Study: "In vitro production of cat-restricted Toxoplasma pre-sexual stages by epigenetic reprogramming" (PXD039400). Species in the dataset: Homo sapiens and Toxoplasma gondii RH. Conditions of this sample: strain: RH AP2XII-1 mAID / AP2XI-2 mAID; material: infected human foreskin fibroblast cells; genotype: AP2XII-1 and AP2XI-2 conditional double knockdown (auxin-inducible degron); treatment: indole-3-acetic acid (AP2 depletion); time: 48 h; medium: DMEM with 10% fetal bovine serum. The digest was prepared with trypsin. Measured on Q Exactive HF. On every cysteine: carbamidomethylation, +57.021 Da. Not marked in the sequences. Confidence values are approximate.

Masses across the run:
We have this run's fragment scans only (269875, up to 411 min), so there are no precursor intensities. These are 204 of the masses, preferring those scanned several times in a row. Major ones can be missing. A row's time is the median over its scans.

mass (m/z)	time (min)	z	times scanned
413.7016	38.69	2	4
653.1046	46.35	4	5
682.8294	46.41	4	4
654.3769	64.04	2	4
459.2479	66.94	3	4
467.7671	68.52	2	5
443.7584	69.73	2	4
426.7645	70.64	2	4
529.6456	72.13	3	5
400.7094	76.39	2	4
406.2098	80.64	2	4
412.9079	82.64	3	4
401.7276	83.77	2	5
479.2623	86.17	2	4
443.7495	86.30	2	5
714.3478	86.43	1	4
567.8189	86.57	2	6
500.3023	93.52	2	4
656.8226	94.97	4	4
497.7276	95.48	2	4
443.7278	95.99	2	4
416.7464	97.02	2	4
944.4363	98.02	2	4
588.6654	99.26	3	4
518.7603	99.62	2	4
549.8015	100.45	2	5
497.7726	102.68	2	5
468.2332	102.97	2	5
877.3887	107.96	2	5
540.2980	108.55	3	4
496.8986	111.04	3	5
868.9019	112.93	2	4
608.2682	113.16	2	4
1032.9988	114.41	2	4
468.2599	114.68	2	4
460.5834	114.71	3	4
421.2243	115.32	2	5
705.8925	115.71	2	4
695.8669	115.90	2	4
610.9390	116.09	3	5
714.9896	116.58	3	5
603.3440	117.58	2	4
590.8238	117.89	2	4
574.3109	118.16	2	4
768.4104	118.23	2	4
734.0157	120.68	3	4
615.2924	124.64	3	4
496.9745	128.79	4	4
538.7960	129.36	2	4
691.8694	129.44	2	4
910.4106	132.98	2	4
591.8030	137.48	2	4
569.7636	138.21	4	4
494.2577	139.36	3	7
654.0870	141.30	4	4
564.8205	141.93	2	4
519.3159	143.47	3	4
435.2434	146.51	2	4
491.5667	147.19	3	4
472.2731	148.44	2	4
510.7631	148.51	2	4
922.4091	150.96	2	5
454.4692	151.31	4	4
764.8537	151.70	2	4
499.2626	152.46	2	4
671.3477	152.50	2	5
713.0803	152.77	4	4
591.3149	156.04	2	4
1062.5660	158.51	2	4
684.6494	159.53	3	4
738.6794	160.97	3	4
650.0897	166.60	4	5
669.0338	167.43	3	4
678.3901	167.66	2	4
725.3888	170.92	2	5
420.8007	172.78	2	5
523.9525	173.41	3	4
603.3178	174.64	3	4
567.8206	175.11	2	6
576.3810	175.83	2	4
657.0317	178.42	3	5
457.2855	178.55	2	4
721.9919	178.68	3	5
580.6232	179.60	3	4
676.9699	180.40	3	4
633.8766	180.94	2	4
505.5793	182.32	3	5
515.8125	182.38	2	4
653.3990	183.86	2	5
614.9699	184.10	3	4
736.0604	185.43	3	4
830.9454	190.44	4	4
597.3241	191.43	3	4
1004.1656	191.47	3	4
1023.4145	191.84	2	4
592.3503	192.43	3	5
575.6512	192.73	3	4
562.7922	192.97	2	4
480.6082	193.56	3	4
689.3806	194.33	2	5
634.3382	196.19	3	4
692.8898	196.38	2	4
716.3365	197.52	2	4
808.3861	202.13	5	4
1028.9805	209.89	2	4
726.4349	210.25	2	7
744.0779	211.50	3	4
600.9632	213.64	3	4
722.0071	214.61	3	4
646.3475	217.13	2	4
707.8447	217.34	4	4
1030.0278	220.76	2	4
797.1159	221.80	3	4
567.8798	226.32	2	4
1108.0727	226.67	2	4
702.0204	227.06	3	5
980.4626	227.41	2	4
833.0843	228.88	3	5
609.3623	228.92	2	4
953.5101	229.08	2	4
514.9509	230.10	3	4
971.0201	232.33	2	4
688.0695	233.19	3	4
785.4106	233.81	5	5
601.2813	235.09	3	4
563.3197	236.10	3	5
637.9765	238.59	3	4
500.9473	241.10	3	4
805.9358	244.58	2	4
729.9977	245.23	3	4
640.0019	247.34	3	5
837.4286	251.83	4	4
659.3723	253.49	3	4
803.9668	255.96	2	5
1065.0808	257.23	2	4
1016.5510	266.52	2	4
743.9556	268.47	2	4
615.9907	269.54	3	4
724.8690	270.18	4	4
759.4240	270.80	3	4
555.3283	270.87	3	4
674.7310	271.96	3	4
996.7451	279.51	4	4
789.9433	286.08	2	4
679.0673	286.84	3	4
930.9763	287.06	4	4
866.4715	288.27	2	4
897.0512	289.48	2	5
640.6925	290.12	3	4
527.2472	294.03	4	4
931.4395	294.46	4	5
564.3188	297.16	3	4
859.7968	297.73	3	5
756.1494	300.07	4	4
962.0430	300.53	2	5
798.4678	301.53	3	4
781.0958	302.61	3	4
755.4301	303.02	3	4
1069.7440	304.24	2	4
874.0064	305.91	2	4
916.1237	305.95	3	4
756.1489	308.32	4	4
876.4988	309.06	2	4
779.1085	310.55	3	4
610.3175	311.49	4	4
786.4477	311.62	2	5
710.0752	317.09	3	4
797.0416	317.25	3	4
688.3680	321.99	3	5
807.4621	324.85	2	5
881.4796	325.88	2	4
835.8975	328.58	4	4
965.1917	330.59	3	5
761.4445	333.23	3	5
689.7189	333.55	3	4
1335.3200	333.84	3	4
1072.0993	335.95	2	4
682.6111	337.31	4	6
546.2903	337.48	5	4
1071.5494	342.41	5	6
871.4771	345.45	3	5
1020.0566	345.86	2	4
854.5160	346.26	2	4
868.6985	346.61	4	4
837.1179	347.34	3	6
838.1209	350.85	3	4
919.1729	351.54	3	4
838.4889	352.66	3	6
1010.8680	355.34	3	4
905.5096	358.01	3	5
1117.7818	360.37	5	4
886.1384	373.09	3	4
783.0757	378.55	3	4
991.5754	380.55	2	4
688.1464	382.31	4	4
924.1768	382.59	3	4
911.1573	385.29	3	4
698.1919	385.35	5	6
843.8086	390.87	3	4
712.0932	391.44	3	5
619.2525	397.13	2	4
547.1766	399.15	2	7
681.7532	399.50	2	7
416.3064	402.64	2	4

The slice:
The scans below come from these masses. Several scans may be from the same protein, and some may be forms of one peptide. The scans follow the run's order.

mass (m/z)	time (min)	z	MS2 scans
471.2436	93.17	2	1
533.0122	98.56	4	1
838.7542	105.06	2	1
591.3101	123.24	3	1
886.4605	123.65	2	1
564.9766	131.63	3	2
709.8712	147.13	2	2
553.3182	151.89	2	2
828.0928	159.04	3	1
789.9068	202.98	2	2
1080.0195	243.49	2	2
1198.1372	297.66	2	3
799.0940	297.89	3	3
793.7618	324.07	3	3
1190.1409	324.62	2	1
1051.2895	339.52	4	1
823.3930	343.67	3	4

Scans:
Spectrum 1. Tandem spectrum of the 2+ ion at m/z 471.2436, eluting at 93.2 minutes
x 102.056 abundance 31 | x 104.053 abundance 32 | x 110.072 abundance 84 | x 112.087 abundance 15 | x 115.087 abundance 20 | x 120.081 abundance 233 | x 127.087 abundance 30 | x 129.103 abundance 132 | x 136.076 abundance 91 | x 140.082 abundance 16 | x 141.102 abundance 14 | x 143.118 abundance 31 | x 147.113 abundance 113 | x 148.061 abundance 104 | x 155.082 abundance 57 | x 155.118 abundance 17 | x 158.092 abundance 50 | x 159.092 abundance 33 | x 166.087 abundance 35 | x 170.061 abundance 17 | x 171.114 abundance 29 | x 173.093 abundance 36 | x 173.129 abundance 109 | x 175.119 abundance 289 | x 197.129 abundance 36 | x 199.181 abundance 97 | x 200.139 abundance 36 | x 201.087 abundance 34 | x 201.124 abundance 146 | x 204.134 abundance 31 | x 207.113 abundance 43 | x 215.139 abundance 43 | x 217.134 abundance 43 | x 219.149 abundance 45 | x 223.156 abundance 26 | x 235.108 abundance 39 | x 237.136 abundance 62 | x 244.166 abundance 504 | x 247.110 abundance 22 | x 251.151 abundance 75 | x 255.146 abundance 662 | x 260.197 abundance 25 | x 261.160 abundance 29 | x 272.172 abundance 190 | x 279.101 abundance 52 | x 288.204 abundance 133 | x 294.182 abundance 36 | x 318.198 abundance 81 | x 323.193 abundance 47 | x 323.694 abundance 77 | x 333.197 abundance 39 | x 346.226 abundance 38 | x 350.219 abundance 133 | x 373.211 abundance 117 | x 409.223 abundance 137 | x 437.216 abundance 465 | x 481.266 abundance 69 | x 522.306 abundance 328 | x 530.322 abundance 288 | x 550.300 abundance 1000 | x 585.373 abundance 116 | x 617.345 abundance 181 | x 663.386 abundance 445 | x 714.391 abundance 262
Peptide candidates:
  AEVHLLME	very likely, 90%
From: Rhoptry kinase family protein ROP40 (Incomplete catalytic triad) (TGRH88_015830, A0A7J6KD78, Toxoplasma gondii)
Peak labels: y(1) 148.061, y(2) 279.101, b(2) 201.087, b(4) 437.216, b(5) 550.300, b(6) 663.386, b(6)-H2O²⁺ 323.193, a(2) 173.093, a(4) 409.223, a(5) 522.306, int VHL 350.219, imm(E) 102.056, imm(M) 104.053, imm(H) 110.072

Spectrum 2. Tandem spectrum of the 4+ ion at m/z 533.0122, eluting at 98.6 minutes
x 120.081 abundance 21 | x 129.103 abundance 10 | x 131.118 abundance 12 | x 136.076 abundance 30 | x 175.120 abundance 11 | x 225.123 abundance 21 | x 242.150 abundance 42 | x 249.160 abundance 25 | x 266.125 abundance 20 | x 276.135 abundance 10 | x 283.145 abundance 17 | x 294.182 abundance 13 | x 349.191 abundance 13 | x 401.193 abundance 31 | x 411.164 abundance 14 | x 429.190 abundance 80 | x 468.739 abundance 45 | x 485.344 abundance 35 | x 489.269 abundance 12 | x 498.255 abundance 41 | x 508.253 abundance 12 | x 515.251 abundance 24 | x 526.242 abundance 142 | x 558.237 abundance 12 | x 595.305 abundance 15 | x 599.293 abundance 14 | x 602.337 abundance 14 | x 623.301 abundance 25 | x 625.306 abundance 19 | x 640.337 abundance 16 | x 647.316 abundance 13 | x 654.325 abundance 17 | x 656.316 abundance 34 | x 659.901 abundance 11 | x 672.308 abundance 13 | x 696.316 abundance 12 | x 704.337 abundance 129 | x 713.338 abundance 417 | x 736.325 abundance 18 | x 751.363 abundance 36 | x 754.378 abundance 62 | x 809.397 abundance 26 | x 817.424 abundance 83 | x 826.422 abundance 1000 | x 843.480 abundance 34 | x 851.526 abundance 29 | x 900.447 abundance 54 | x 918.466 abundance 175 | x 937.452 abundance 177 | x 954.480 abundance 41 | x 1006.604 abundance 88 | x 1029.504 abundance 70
Peptide candidates:
  AHGYPPQNAFQTLGSHEFK	near certain, 99%
From: Rhoptry kinase family protein ROP40 (Incomplete catalytic triad) (TGRH88_015830, A0A7J6KD78, Toxoplasma gondii)
Peak labels: y(2) 294.182, y(5) 647.316, y(6) 704.337, y(7) 817.424, y(8) 918.466, y(18)²⁺ 1029.504, b(3) 266.125, b(4) 429.190, b(5) 526.242, b(6) 623.301, b(7) 751.363, y(1)-H2O 129.103, y(8)-H2O 900.447, y(9)-NH3²⁺ 515.251, a(4) 401.193, int GSHE 411.164, int PPQNA 508.253, imm(F) 120.081, imm(Y) 136.076

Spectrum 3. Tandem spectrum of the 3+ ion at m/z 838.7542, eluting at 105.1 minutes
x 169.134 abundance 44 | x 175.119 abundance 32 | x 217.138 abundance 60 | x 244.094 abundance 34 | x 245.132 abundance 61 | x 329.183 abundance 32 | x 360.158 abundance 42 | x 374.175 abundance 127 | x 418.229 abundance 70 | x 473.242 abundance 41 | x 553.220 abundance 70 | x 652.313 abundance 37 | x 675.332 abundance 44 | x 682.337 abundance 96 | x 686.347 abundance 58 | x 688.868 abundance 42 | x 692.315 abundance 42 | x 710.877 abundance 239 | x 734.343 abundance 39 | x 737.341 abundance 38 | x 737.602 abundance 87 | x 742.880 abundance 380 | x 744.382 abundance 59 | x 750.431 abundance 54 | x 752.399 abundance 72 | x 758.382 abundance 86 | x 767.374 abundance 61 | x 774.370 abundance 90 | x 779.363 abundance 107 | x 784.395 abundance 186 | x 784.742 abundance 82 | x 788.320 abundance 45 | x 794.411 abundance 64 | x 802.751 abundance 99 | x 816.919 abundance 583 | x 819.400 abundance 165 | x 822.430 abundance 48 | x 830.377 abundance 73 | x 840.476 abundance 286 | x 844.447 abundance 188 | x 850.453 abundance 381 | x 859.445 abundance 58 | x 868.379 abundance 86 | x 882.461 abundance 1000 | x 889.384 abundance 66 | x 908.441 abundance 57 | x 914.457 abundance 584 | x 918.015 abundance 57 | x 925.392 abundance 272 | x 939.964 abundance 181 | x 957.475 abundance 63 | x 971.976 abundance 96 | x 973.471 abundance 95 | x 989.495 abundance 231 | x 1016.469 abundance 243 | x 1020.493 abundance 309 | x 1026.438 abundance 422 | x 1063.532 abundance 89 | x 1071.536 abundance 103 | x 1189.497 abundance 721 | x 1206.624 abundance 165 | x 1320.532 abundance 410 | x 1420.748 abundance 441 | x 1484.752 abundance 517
Peptide candidates:
  LMEVVDPVM[Oxidation]PPGRPLQM[Oxidation]SSPSSK	very likely, 90%
From: Rhoptry kinase family protein ROP40 (Incomplete catalytic triad) (TGRH88_015830, A0A7J6KD78, Toxoplasma gondii)
Peak labels: y(4) 418.229, y(14) 1484.752, y(14)²⁺ 742.880, y(17)²⁺ 914.457, y(18)²⁺ 971.976, b(2) 245.132, b(3) 374.175, b(4) 473.242, b(7) 784.395, y(7)-CH4SO 675.332, y(14)-CH4SO 1420.748, y(14)-CH4SO²⁺ 710.877, y(17)-CH4SO²⁺ 882.461, a(2) 217.138

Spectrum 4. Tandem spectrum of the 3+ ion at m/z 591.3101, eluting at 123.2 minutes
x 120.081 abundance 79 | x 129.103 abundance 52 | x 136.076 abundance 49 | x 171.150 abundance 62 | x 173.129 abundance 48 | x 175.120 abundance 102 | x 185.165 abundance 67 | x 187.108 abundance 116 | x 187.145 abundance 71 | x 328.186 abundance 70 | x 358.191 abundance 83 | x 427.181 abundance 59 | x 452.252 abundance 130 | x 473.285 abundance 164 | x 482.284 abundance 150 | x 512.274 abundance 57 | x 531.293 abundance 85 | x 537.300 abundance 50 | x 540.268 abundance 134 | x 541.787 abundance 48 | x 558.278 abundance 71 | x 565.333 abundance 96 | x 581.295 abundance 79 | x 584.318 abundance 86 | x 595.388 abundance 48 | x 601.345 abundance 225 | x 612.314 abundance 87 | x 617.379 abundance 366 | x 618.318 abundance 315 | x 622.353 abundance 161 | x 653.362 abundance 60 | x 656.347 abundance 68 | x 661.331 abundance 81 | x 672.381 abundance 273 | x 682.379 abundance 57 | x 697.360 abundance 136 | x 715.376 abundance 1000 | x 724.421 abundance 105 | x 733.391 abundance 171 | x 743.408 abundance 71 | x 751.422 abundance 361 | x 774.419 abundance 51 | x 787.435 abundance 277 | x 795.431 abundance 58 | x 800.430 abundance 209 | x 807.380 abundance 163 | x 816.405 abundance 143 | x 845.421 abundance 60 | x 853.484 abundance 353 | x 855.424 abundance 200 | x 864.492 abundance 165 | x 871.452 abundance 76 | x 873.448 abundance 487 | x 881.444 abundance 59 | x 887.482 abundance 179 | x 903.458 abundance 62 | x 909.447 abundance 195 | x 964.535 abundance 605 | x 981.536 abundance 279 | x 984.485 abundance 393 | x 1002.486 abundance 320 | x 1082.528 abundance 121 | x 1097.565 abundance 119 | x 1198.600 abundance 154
Peptide candidates:
  VLDVETIEGTPSQLDR	near certain, 99%
From: Rhoptry kinase family protein ROP40 (Incomplete catalytic triad) (TGRH88_015830, A0A7J6KD78, Toxoplasma gondii)
Peak labels: y(1) 175.120, y(4) 531.293, y(5) 618.318, y(6) 715.376, y(6)²⁺ 358.191, y(7) 816.405, y(8) 873.448, y(9) 1002.486, y(10)²⁺ 558.278, b(3) 328.186, y(6)-H2O 697.360, y(8)-H2O 855.424, y(9)-H2O 984.485, y(10)-H2O 1097.565, y(11)-H2O 1198.600, b(8)-H2O 881.444, a(2) 185.165

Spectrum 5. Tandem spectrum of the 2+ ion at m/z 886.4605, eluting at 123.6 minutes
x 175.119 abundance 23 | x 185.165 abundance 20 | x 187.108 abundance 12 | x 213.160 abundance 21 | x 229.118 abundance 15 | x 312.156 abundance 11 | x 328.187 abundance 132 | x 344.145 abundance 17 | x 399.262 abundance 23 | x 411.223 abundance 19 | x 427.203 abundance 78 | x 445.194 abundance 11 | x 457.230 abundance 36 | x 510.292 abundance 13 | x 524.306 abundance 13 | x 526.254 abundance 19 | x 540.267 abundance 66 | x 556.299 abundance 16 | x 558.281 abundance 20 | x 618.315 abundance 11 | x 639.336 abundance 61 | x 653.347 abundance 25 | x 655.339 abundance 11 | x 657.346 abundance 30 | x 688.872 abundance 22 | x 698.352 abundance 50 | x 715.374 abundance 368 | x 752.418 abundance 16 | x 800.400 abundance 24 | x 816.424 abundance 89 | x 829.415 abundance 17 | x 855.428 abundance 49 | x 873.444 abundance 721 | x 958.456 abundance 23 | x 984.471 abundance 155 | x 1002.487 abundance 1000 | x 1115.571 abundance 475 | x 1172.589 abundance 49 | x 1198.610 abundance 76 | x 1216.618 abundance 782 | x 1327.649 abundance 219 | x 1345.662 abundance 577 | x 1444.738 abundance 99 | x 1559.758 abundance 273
Same neutral mass as scan 4, in a different charge state and at about the same time. Shared peaks include scan 4's b(3), y(1), y(6), y(7), y(8) and y(9).
Peptide candidates:
  VLDVETIEGTPSQLDR	near certain, 99%
From: Rhoptry kinase family protein ROP40 (Incomplete catalytic triad) (TGRH88_015830, A0A7J6KD78, Toxoplasma gondii)
Peak labels: y(1) 175.119, y(6) 715.374, y(7) 816.424, y(8) 873.444, y(9) 1002.487, y(10) 1115.571, y(11) 1216.618, y(12) 1345.662, y(13) 1444.738, y(14) 1559.758, b(2) 213.160, b(3) 328.187, b(5) 556.299, b(6) 657.346, y(6)-NH3 698.352, y(8)-H2O 855.428, y(9)-H2O 984.471, y(11)-H2O 1198.610, y(12)-H2O 1327.649, b(6)-H2O 639.336, b(7)-H2O 752.418, a(2) 185.165, int LD 229.118, int DVE 344.145, int DVET 445.194, int LDVE 457.230

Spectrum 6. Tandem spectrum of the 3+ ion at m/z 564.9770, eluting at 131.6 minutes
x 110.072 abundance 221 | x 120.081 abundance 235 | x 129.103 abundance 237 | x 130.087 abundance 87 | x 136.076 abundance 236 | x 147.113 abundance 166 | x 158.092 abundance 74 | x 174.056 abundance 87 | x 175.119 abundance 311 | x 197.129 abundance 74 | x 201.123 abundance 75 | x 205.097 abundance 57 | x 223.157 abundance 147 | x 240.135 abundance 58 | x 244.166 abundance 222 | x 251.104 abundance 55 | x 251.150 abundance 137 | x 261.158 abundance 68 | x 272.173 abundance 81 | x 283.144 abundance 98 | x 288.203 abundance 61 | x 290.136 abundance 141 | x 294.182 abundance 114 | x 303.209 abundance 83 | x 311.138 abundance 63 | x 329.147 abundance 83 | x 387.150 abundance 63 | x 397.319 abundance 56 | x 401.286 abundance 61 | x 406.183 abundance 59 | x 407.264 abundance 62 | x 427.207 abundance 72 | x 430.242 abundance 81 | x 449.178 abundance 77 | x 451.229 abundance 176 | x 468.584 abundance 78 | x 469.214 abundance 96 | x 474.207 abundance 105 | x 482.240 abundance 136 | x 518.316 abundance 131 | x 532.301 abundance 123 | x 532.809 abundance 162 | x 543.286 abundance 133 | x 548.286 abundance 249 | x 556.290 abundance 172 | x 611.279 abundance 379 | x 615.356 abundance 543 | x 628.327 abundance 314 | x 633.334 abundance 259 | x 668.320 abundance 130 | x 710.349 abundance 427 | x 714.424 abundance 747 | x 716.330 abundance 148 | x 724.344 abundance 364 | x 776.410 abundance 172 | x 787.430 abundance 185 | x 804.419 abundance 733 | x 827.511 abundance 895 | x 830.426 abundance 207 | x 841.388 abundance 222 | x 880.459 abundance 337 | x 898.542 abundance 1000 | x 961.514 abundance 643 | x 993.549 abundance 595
Peptide candidates: no reliable match

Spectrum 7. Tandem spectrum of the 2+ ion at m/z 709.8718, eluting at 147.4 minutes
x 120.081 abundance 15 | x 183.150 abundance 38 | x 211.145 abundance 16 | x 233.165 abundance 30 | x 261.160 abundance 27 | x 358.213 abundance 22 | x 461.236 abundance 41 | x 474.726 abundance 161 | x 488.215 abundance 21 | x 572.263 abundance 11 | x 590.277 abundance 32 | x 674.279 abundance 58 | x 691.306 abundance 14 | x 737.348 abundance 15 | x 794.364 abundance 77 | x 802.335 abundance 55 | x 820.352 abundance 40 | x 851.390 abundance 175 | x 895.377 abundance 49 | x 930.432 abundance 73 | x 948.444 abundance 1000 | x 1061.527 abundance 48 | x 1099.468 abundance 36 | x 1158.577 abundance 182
Peptide candidates:
  IFPLPGGFEGEQK	near certain, 99%
From: Rhoptry kinase family protein ROP40 (Incomplete catalytic triad) (TGRH88_015830, A0A7J6KD78, Toxoplasma gondii)
Peak labels: y(4) 461.236, y(5) 590.277, y(6) 737.348, y(7) 794.364, y(8) 851.390, y(9) 948.444, y(9)²⁺ 474.726, y(10) 1061.527, y(11) 1158.577, b(2) 261.160, b(3) 358.213, y(5)-H2O 572.263, y(9)-H2O 930.432, a(2) 233.165, int PL-CO 183.150, int PL 211.145, int PGGFE 488.215, imm(F) 120.081

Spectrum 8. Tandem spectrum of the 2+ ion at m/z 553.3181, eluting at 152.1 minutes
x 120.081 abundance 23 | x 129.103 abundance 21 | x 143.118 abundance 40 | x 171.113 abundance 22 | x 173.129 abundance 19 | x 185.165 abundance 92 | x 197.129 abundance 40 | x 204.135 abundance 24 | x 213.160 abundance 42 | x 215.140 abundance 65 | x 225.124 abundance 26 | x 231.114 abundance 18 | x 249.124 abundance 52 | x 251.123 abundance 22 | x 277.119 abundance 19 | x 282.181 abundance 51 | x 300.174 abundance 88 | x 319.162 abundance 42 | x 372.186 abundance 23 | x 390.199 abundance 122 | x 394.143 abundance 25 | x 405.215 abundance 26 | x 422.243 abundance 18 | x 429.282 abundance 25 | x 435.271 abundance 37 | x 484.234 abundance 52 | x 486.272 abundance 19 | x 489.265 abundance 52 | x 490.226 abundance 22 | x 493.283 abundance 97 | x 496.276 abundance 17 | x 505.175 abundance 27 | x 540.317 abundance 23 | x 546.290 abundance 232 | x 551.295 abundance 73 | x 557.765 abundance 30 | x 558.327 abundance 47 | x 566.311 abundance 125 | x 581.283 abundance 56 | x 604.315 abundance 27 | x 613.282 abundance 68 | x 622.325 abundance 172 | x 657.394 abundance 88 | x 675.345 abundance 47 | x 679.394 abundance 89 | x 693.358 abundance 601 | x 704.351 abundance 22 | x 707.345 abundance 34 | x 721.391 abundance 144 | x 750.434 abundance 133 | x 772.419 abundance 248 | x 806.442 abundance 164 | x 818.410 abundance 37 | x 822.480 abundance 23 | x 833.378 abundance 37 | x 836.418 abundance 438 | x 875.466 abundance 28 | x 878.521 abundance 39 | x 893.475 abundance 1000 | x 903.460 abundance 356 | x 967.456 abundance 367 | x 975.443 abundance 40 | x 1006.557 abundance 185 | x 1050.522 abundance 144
Peptide candidates:
  VLSIFGVADGK	near certain, 99%
From: Rhoptry kinase family protein ROP40 (Incomplete catalytic triad) (TGRH88_015830, A0A7J6KD78, Toxoplasma gondii)
Peak labels: y(2) 204.135, y(3) 319.162, y(4) 390.199, y(5) 489.265, y(6) 546.290, y(7) 693.358, y(8) 806.442, y(9) 893.475, y(10) 1006.557, b(2) 213.160, y(1)-H2O 129.103, y(4)-H2O 372.186, y(7)-H2O 675.345, y(9)-H2O 875.466, b(3)-H2O 282.181, a(2) 185.165, int VA-CO 143.118, int VA 171.113, int SIFG 405.215, imm(F) 120.081
Probable co-eluting peptide: ELGLEFMDVEAM[Oxidation]KK (3+), giving y(3) 422.243, y(4) 493.283, y(5) 622.325, y(6) 721.391, y(7) 836.418, y(8) 967.456

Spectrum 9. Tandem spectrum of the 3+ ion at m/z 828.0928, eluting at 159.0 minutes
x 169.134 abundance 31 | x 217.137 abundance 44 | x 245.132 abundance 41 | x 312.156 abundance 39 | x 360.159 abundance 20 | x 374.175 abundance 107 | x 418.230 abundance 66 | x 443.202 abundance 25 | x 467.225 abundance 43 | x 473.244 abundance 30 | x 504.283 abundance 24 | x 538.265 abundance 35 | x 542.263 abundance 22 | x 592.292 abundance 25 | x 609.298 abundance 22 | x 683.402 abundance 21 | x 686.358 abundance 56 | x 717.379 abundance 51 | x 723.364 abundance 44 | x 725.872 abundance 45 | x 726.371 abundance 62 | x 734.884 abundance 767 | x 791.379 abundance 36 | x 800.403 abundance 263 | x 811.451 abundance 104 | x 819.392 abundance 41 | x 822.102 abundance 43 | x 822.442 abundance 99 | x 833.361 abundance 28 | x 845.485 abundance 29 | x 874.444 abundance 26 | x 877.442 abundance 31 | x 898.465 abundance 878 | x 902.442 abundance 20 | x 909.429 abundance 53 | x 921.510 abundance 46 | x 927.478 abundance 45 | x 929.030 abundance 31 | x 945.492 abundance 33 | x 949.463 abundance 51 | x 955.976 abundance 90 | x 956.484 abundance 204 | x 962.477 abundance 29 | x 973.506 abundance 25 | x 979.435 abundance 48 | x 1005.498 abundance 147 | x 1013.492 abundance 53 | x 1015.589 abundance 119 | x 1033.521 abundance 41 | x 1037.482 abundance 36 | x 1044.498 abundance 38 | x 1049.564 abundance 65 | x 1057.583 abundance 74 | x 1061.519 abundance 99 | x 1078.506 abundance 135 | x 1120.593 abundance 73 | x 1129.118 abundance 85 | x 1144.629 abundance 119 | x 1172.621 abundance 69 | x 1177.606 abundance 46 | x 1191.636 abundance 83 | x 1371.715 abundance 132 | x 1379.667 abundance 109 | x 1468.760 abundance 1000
Compared with scan 3, this peptide measures about 31.98 Da lighter. The peaks in common include scan 3's b(2), b(3), b(4) and y(4). Moved by the same mass, divided by the ion's charge: scan 3's y(17)²⁺ to 898.465, y(18)²⁺ to 955.976.
Peptide candidates:
  LMEVVDPVMPPGRPLQMSSPSSK	near certain, 99%
From: Rhoptry kinase family protein ROP40 (Incomplete catalytic triad) (TGRH88_015830, A0A7J6KD78, Toxoplasma gondii)
Peak labels: y(4) 418.230, y(6) 592.292, y(13) 1371.715, y(13)²⁺ 686.358, y(14) 1468.760, y(14)²⁺ 734.884, y(15)²⁺ 800.403, y(17)²⁺ 898.465, y(18)²⁺ 955.976, b(2) 245.132, b(3) 374.175, b(4) 473.244, y(10)-NH3 1044.498, y(14)-H2O²⁺ 725.872, y(14)-NH3²⁺ 726.371, a(2) 217.137, int VDP 312.156, int MEV 360.159, y(18)²⁺ isotope 956.484

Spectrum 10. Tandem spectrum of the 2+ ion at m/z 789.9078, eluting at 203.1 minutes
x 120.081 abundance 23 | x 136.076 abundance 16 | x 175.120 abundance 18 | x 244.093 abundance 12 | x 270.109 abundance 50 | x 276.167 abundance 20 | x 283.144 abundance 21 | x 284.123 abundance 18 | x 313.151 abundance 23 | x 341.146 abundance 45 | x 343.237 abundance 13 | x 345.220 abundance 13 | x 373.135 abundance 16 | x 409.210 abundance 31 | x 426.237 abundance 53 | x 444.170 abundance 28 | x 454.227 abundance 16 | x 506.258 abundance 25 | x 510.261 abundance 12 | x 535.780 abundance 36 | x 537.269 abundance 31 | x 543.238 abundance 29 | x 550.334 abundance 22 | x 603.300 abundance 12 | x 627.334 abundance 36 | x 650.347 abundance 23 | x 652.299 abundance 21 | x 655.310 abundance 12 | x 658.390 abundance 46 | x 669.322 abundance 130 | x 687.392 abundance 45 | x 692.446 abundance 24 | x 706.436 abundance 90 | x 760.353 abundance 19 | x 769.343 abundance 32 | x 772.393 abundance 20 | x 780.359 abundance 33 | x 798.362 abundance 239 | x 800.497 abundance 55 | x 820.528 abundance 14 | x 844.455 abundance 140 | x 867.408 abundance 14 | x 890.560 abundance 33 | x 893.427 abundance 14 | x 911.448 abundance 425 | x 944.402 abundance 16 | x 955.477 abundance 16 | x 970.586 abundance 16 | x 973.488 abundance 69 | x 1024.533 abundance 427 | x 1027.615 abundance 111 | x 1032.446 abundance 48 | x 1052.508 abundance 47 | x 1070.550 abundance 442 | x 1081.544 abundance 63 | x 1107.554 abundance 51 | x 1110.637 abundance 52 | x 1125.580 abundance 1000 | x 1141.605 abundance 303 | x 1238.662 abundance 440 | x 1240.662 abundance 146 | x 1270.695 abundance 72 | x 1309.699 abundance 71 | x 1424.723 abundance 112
Peptide candidates:
  GPDALTLLEYTETR	near certain, 99%
From: CDK5 regulatory subunit-associated protein 3 (CDK5RAP3, Q96JB5, Homo sapiens)
Peak labels: y(1) 175.120, y(2) 276.167, y(4) 506.258, y(5) 669.322, y(6) 798.362, y(7) 911.448, y(8) 1024.533, y(9) 1125.580, y(10) 1238.662, y(11) 1309.699, y(12) 1424.723, b(3) 270.109, b(4) 341.146, b(5) 454.227, y(5)-NH3 652.299, y(6)-H2O 780.359, b(6)-H2O 537.269, b(7)-H2O 650.347, a(4) 313.151, a(5) 426.237, int PDA 284.123, imm(Y) 136.076
Probable co-eluting peptide: NEEAVGQSELASLASSM[Oxidation]TVVAPEGEALEVAR (4+), giving b(2) 244.093, b(3) 373.135, b(4) 444.170, b(5) 543.238, y(6) 658.390, y(8) 844.455, b(9) 944.402, y(10) 1070.550, y(12) 1240.662

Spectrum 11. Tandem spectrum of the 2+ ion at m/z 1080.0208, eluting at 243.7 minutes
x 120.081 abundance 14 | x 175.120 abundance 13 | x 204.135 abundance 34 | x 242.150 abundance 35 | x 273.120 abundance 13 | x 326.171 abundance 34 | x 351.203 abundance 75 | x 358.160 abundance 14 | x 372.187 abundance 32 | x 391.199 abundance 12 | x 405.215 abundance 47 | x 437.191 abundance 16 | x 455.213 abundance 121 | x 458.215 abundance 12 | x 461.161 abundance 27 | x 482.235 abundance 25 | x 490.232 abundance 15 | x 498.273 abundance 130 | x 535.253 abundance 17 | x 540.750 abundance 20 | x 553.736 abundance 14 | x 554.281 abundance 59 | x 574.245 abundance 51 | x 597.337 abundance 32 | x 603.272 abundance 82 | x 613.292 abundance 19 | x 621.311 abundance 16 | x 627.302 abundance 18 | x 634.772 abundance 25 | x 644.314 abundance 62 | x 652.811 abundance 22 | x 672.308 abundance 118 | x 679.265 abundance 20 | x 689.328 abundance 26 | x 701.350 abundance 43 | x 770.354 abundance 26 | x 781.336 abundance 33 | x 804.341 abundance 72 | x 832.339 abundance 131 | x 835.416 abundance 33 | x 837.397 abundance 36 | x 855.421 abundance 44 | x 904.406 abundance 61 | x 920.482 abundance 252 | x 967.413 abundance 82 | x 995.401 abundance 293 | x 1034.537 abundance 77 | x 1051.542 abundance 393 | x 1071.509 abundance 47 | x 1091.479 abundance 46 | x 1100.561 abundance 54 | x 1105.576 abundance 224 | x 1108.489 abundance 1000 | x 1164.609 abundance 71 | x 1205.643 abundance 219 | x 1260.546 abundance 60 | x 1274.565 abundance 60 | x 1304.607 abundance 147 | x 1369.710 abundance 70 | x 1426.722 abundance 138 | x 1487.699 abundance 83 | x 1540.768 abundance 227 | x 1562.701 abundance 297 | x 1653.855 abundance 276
Peptide candidates:
  VSNAYHCYLPVEEVFFGK	near certain, 99%
From: Rhoptry kinase family protein ROP40 (Incomplete catalytic triad) (TGRH88_015830, A0A7J6KD78, Toxoplasma gondii)
Peak labels: y(2) 204.135, y(3) 351.203, y(4) 498.273, y(5) 597.337, y(7) 855.421, y(9) 1051.542, b(4) 372.187, b(5) 535.253, b(6) 672.308, b(7) 832.339, b(8) 995.401, b(9) 1108.489, b(10)²⁺ 603.272, b(11) 1304.607, b(11)²⁺ 652.811, b(13) 1562.701, a(6) 644.314, a(7) 804.341, a(8) 967.413, p-NH3²⁺ 1071.509, int SNA 273.120, int PVE 326.171, int VEE 358.160, int PVEE 455.213, int YHC 461.161, int PVEEV 554.281, int HCYL 574.245, int PVEEVF 701.350, imm(F) 120.081

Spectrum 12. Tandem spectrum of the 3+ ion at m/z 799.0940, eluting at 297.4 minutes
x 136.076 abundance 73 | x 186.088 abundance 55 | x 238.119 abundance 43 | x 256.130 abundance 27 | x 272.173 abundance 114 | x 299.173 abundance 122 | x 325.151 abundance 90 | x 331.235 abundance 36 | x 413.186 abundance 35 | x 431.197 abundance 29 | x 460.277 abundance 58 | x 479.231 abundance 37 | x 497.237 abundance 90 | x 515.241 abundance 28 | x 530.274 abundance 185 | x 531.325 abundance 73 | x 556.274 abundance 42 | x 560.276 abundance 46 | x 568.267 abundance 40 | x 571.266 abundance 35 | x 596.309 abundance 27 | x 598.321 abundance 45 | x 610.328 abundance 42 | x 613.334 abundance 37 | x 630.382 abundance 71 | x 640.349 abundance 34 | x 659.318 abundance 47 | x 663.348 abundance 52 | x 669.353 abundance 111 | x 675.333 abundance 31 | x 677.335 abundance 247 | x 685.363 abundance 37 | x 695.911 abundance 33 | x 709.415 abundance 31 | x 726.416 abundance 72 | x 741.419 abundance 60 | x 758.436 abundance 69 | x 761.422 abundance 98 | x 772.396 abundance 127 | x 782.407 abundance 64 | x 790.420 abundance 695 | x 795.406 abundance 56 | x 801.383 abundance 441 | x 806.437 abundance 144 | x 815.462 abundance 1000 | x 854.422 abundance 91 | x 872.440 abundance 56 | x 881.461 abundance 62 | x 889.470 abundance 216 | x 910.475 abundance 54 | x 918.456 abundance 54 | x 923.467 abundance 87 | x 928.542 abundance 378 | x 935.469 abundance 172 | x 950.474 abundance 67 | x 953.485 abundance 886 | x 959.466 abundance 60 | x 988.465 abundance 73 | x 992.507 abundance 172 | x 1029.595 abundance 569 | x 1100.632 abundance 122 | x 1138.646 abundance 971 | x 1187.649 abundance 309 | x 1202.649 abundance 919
Peptide candidates:
  M[Oxidation]PSVVFLYPSASATLGQVAEAIK	near certain, 99%
From: Rhoptry kinase family protein ROP40 (Incomplete catalytic triad) (TGRH88_015830, A0A7J6KD78, Toxoplasma gondii)
Peak labels: y(3) 331.235, y(4) 460.277, y(6) 630.382, y(7) 758.436, y(8) 815.462, y(9) 928.542, y(10) 1029.595, y(11) 1100.632, b(4) 431.197, b(6) 677.335, b(7) 790.420, b(8) 953.485, y(7)-NH3 741.419, b(4)-H2O 413.186, b(6)-CH4SO 613.334, b(6)-H2O 659.318, b(7)-CH4SO 726.416, b(8)-H2O 935.469, int GQ 186.088, int PSA-H2O 238.119, int PSA 256.130, int LGQ 299.173, imm(Y) 136.076

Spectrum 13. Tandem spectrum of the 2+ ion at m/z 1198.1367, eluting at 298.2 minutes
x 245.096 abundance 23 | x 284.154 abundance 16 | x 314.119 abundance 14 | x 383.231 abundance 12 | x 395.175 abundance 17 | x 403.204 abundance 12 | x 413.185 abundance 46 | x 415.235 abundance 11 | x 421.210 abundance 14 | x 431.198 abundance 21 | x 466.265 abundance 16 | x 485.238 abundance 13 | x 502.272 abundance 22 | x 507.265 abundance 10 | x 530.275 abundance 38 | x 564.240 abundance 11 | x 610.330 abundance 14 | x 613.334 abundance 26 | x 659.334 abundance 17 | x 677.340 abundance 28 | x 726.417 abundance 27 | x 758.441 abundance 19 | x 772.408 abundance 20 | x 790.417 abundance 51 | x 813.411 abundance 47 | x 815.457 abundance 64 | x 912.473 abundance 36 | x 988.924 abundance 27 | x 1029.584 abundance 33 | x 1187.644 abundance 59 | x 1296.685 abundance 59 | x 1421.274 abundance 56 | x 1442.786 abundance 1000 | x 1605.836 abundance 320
Same neutral mass as scan 12, at another charge. The peaks in common include scan 12's b(4), b(6), b(7), y(7), y(8) and y(10).
Peptide candidates:
  M[Oxidation]PSVVFLYPSASATLGQVAEAIK	very likely, 90%
From: Rhoptry kinase family protein ROP40 (Incomplete catalytic triad) (TGRH88_015830, A0A7J6KD78, Toxoplasma gondii)
Peak labels: y(7) 758.441, y(8) 815.457, y(10) 1029.584, y(12) 1187.644, y(15) 1442.786, y(16) 1605.836, b(2) 245.096, b(4) 431.198, b(5) 530.275, b(6) 677.340, b(7) 790.417, b(3)-H2O 314.119, b(4)-H2O 413.185, b(5)-CH4SO 466.265, b(6)-CH4SO 613.334, b(6)-H2O 659.334, b(7)-CH4SO 726.417, b(7)-H2O 772.408, a(4) 403.204, a(5) 502.272, int PSVV 383.231

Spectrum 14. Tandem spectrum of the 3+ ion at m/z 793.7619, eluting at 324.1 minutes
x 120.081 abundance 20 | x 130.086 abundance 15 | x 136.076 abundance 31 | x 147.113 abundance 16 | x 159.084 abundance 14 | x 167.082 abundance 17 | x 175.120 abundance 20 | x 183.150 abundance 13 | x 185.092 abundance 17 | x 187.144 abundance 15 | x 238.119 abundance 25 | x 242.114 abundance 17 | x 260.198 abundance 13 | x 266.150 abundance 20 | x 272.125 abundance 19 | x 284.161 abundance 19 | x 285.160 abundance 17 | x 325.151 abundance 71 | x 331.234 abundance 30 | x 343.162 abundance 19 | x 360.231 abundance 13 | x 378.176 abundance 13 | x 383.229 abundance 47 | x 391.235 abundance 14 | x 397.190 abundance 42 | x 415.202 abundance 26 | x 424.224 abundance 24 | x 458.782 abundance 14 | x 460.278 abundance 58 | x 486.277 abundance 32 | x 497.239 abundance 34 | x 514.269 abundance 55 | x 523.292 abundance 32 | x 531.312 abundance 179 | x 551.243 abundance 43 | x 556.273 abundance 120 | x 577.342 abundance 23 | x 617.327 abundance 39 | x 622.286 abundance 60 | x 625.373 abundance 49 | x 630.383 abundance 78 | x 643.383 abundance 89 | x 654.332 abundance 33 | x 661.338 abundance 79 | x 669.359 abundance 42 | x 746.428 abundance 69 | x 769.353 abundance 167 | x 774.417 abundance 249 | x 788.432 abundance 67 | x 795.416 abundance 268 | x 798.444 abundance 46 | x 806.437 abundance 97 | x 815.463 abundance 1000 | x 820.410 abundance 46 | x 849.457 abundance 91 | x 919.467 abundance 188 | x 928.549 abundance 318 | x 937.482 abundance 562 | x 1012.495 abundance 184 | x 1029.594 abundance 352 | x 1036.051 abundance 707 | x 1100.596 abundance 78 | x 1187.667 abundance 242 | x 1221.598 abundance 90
Relative to scan 13, the neutral mass is about 15.99 Da lighter. The peaks in common include that scan's y(8), y(10) and y(12). Shifted by that mass: that scan's b(4) to 415.202, b(5) to 514.269, b(6) to 661.338, b(7) to 774.417.
Peptide candidates:
  MPSVVFLYPSASATLGQVAEAIK	near certain, 99%
From: Rhoptry kinase family protein ROP40 (Incomplete catalytic triad) (TGRH88_015830, A0A7J6KD78, Toxoplasma gondii)
Peak labels: y(1) 147.113, y(2) 260.198, y(3) 331.234, y(4) 460.278, y(5) 531.312, y(6) 630.383, y(8) 815.463, y(9) 928.549, y(10) 1029.594, y(12) 1187.667, b(4) 415.202, b(5) 514.269, b(6) 661.338, b(7) 774.417, b(8) 937.482, y(1)-NH3 130.086, y(8)-NH3 798.444, b(4)-H2O 397.190, b(8)-H2O 919.467, a(5) 486.277, a(7) 746.428, int PS-H2O 167.082, int PS 185.092, int PSV-H2O 266.150, int AEA 272.125, int PSV 284.161, int PSAS 343.162, int VFL 360.231, int PSVV 383.229, int FLY 424.224, int VFLY 523.292, int PSVVFL 643.383, imm(F) 120.081, imm(Y) 136.076

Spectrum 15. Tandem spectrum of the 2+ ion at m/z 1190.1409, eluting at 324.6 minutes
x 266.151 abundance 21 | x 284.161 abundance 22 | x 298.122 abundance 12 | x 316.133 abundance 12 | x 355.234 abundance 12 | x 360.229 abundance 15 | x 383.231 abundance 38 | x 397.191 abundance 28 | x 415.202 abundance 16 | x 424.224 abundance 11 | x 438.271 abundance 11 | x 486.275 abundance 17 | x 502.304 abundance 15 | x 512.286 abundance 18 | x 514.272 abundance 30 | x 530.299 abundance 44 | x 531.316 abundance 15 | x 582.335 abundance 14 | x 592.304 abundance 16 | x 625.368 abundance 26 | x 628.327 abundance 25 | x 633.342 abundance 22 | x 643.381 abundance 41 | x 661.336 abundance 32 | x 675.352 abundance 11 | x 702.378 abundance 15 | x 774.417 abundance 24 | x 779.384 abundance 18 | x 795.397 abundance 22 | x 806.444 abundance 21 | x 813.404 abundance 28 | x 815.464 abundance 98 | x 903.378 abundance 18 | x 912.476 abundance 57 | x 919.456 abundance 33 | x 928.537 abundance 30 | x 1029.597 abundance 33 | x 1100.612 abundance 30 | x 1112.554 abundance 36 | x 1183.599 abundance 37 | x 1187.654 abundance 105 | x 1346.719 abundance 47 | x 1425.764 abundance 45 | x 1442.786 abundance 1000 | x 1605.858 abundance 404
The same neutral mass as scan 14, at another charge. Shared peaks include scan 14's b(5), b(6), b(7), y(5), y(8), y(9), y(10) and y(12).
Peptide candidates:
  MPSVVFLYPSASATLGQVAEAIK	near certain, 99%
From: Rhoptry kinase family protein ROP40 (Incomplete catalytic triad) (TGRH88_015830, A0A7J6KD78, Toxoplasma gondii)
Peak labels: y(5) 531.316, y(8) 815.464, y(9) 928.537, y(10) 1029.597, y(11) 1100.612, y(12) 1187.654, y(15) 1442.786, y(16) 1605.858, b(3) 316.133, b(4) 415.202, b(5) 514.272, b(6) 661.336, b(7) 774.417, y(15)-NH3 1425.764, b(3)-H2O 298.122, b(4)-H2O 397.191, a(5) 486.275, a(6) 633.342, int PSV-H2O 266.151, int PSV 284.161, int VFL 360.229, int PSVV 383.231, int FLY 424.224, int PSVVF 530.299, int PSVVFL 643.381

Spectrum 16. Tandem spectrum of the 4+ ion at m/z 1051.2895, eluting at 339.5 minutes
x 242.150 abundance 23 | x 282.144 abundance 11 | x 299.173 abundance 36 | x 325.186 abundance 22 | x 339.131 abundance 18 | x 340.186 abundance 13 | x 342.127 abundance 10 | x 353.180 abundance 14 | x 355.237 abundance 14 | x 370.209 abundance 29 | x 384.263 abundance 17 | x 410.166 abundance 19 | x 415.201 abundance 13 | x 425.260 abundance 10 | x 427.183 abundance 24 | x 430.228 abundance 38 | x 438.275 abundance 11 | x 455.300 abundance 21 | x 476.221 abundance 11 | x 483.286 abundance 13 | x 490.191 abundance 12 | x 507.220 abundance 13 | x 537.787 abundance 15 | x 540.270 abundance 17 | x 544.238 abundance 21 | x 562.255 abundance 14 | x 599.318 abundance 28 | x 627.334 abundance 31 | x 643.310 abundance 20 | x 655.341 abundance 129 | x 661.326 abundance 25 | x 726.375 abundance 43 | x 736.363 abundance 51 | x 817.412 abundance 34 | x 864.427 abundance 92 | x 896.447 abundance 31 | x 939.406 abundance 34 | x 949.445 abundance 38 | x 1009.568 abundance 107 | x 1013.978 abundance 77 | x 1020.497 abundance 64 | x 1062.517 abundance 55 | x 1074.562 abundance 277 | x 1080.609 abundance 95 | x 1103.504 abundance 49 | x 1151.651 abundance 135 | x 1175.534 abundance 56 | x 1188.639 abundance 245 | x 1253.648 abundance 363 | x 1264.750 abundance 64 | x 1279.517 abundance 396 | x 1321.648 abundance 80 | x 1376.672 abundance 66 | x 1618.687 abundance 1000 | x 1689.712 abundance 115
Peptide candidates:
  INAAIQDMPESEEIAQLLSGSYIHYFHCLRILDLLK via the M+1 peak	long shot, 35%
  INAAIQDMPESEEIAQ[Deamidated]LLSGSYIHYFHCLRILDLLK	long shot, 25%
  VYESTVPVGATPEYLAGHYMLQSAASLIPVM[Oxidation]ALAPQPGEK	long shot, 15%
From: CDK5 regulatory subunit-associated protein 3 (CDK5RAP3, Q96JB5, Homo sapiens), if the peptide is right
Peak labels, assuming the first: y(17)²⁺ 1074.562, b(3) 299.173, b(4) 370.209, b(5) 483.286, b(7) 726.375, b(3)-NH3 282.144, b(4)-NH3 353.180

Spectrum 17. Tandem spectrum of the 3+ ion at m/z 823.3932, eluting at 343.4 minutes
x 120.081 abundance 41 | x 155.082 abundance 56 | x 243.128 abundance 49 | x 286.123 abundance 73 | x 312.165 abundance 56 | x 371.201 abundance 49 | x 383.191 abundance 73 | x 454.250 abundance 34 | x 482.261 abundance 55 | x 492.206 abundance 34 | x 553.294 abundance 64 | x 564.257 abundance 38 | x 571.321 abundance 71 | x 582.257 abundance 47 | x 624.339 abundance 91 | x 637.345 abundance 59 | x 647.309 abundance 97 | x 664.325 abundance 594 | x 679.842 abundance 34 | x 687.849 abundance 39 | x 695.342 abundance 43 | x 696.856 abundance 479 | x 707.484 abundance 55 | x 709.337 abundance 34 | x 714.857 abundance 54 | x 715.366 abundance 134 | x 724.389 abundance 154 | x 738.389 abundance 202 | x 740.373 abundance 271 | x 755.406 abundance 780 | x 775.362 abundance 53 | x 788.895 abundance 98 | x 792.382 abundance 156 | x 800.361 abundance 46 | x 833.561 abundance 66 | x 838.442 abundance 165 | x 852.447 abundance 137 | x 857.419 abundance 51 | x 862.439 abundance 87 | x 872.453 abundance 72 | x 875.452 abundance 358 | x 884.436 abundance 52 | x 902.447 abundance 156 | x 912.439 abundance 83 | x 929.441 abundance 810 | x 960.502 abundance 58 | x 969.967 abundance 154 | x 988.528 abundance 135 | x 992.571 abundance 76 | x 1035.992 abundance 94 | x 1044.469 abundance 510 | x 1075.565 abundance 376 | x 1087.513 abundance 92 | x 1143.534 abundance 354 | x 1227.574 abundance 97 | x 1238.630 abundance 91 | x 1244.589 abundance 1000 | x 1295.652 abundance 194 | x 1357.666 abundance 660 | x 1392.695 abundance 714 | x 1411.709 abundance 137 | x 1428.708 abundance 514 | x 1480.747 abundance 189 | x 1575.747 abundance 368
Peptide candidates:
  GPMLMTDFFALTVDHQPFNMR	near certain, 99%
From: Rhoptry kinase family protein ROP40 (Incomplete catalytic triad) (TGRH88_015830, A0A7J6KD78, Toxoplasma gondii)
Peak labels: y(5) 664.325, y(6) 792.382, y(7) 929.441, y(8) 1044.469, y(9) 1143.534, y(10) 1244.589, y(11) 1357.666, y(12) 1428.708, y(12)²⁺ 714.857, y(16)²⁺ 969.967, b(2) 155.082, b(3) 286.123, y(6)-NH3 775.362, imm(F) 120.081
Probable co-eluting peptide: DPVAVAAVELLEQNLM[Oxidation]PSPGELR (3+), giving b(4) 383.191, b(5) 482.261, y(5) 571.321, b(7) 624.339, y(7) 755.406, b(9) 852.447, y(8) 902.447

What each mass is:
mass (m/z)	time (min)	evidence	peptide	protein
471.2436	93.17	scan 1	AEVHLLME	Rhoptry kinase family protein ROP40 (Incomplete catalytic triad) (A0A7J6KD78)
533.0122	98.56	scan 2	AHGYPPQNAFQTLGSHEFK	Rhoptry kinase family protein ROP40 (Incomplete catalytic triad) (A0A7J6KD78)
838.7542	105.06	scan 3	LMEVVDPVM[Oxidation]PPGRPLQM[Oxidation]SSPSSK	Rhoptry kinase family protein ROP40 (Incomplete catalytic triad) (A0A7J6KD78)
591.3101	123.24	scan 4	VLDVETIEGTPSQLDR	Rhoptry kinase family protein ROP40 (Incomplete catalytic triad) (A0A7J6KD78)
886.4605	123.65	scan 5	VLDVETIEGTPSQLDR	Rhoptry kinase family protein ROP40 (Incomplete catalytic triad) (A0A7J6KD78)
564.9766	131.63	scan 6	unknown	-
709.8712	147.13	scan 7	IFPLPGGFEGEQK	Rhoptry kinase family protein ROP40 (Incomplete catalytic triad) (A0A7J6KD78)
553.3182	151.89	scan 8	VLSIFGVADGK	Rhoptry kinase family protein ROP40 (Incomplete catalytic triad) (A0A7J6KD78)
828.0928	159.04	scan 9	LMEVVDPVMPPGRPLQMSSPSSK	Rhoptry kinase family protein ROP40 (Incomplete catalytic triad) (A0A7J6KD78)
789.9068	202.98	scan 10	GPDALTLLEYTETR	CDK5RAP3
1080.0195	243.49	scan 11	VSNAYHCYLPVEEVFFGK	Rhoptry kinase family protein ROP40 (Incomplete catalytic triad) (A0A7J6KD78)
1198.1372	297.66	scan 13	M[Oxidation]PSVVFLYPSASATLGQVAEAIK	Rhoptry kinase family protein ROP40 (Incomplete catalytic triad) (A0A7J6KD78)
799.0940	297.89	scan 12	M[Oxidation]PSVVFLYPSASATLGQVAEAIK	Rhoptry kinase family protein ROP40 (Incomplete catalytic triad) (A0A7J6KD78)
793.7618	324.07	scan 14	MPSVVFLYPSASATLGQVAEAIK	Rhoptry kinase family protein ROP40 (Incomplete catalytic triad) (A0A7J6KD78)
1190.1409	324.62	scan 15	MPSVVFLYPSASATLGQVAEAIK	Rhoptry kinase family protein ROP40 (Incomplete catalytic triad) (A0A7J6KD78)
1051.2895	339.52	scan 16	INAAIQDMPESEEIAQLLSGSYIHYFHCLRILDLLK via the M+1 peak (only a guess)	CDK5RAP3, if the peptide is right
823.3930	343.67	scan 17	GPMLMTDFFALTVDHQPFNMR	Rhoptry kinase family protein ROP40 (Incomplete catalytic triad) (A0A7J6KD78)

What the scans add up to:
- Scans 1, 2, 3, 4, 5, 7, 8, 9, 11, 12, 13, 14, 15 and 17: 9 peptides of Rhoptry kinase family protein ROP40 (Incomplete catalytic triad) (TGRH88_015830, A0A7J6KD78, Toxoplasma gondii). These scans cover residues 147-162, 200-222, 230-263, 277-287, 289-306, 319-341, 487-505 and 518-525 of its 525 residues.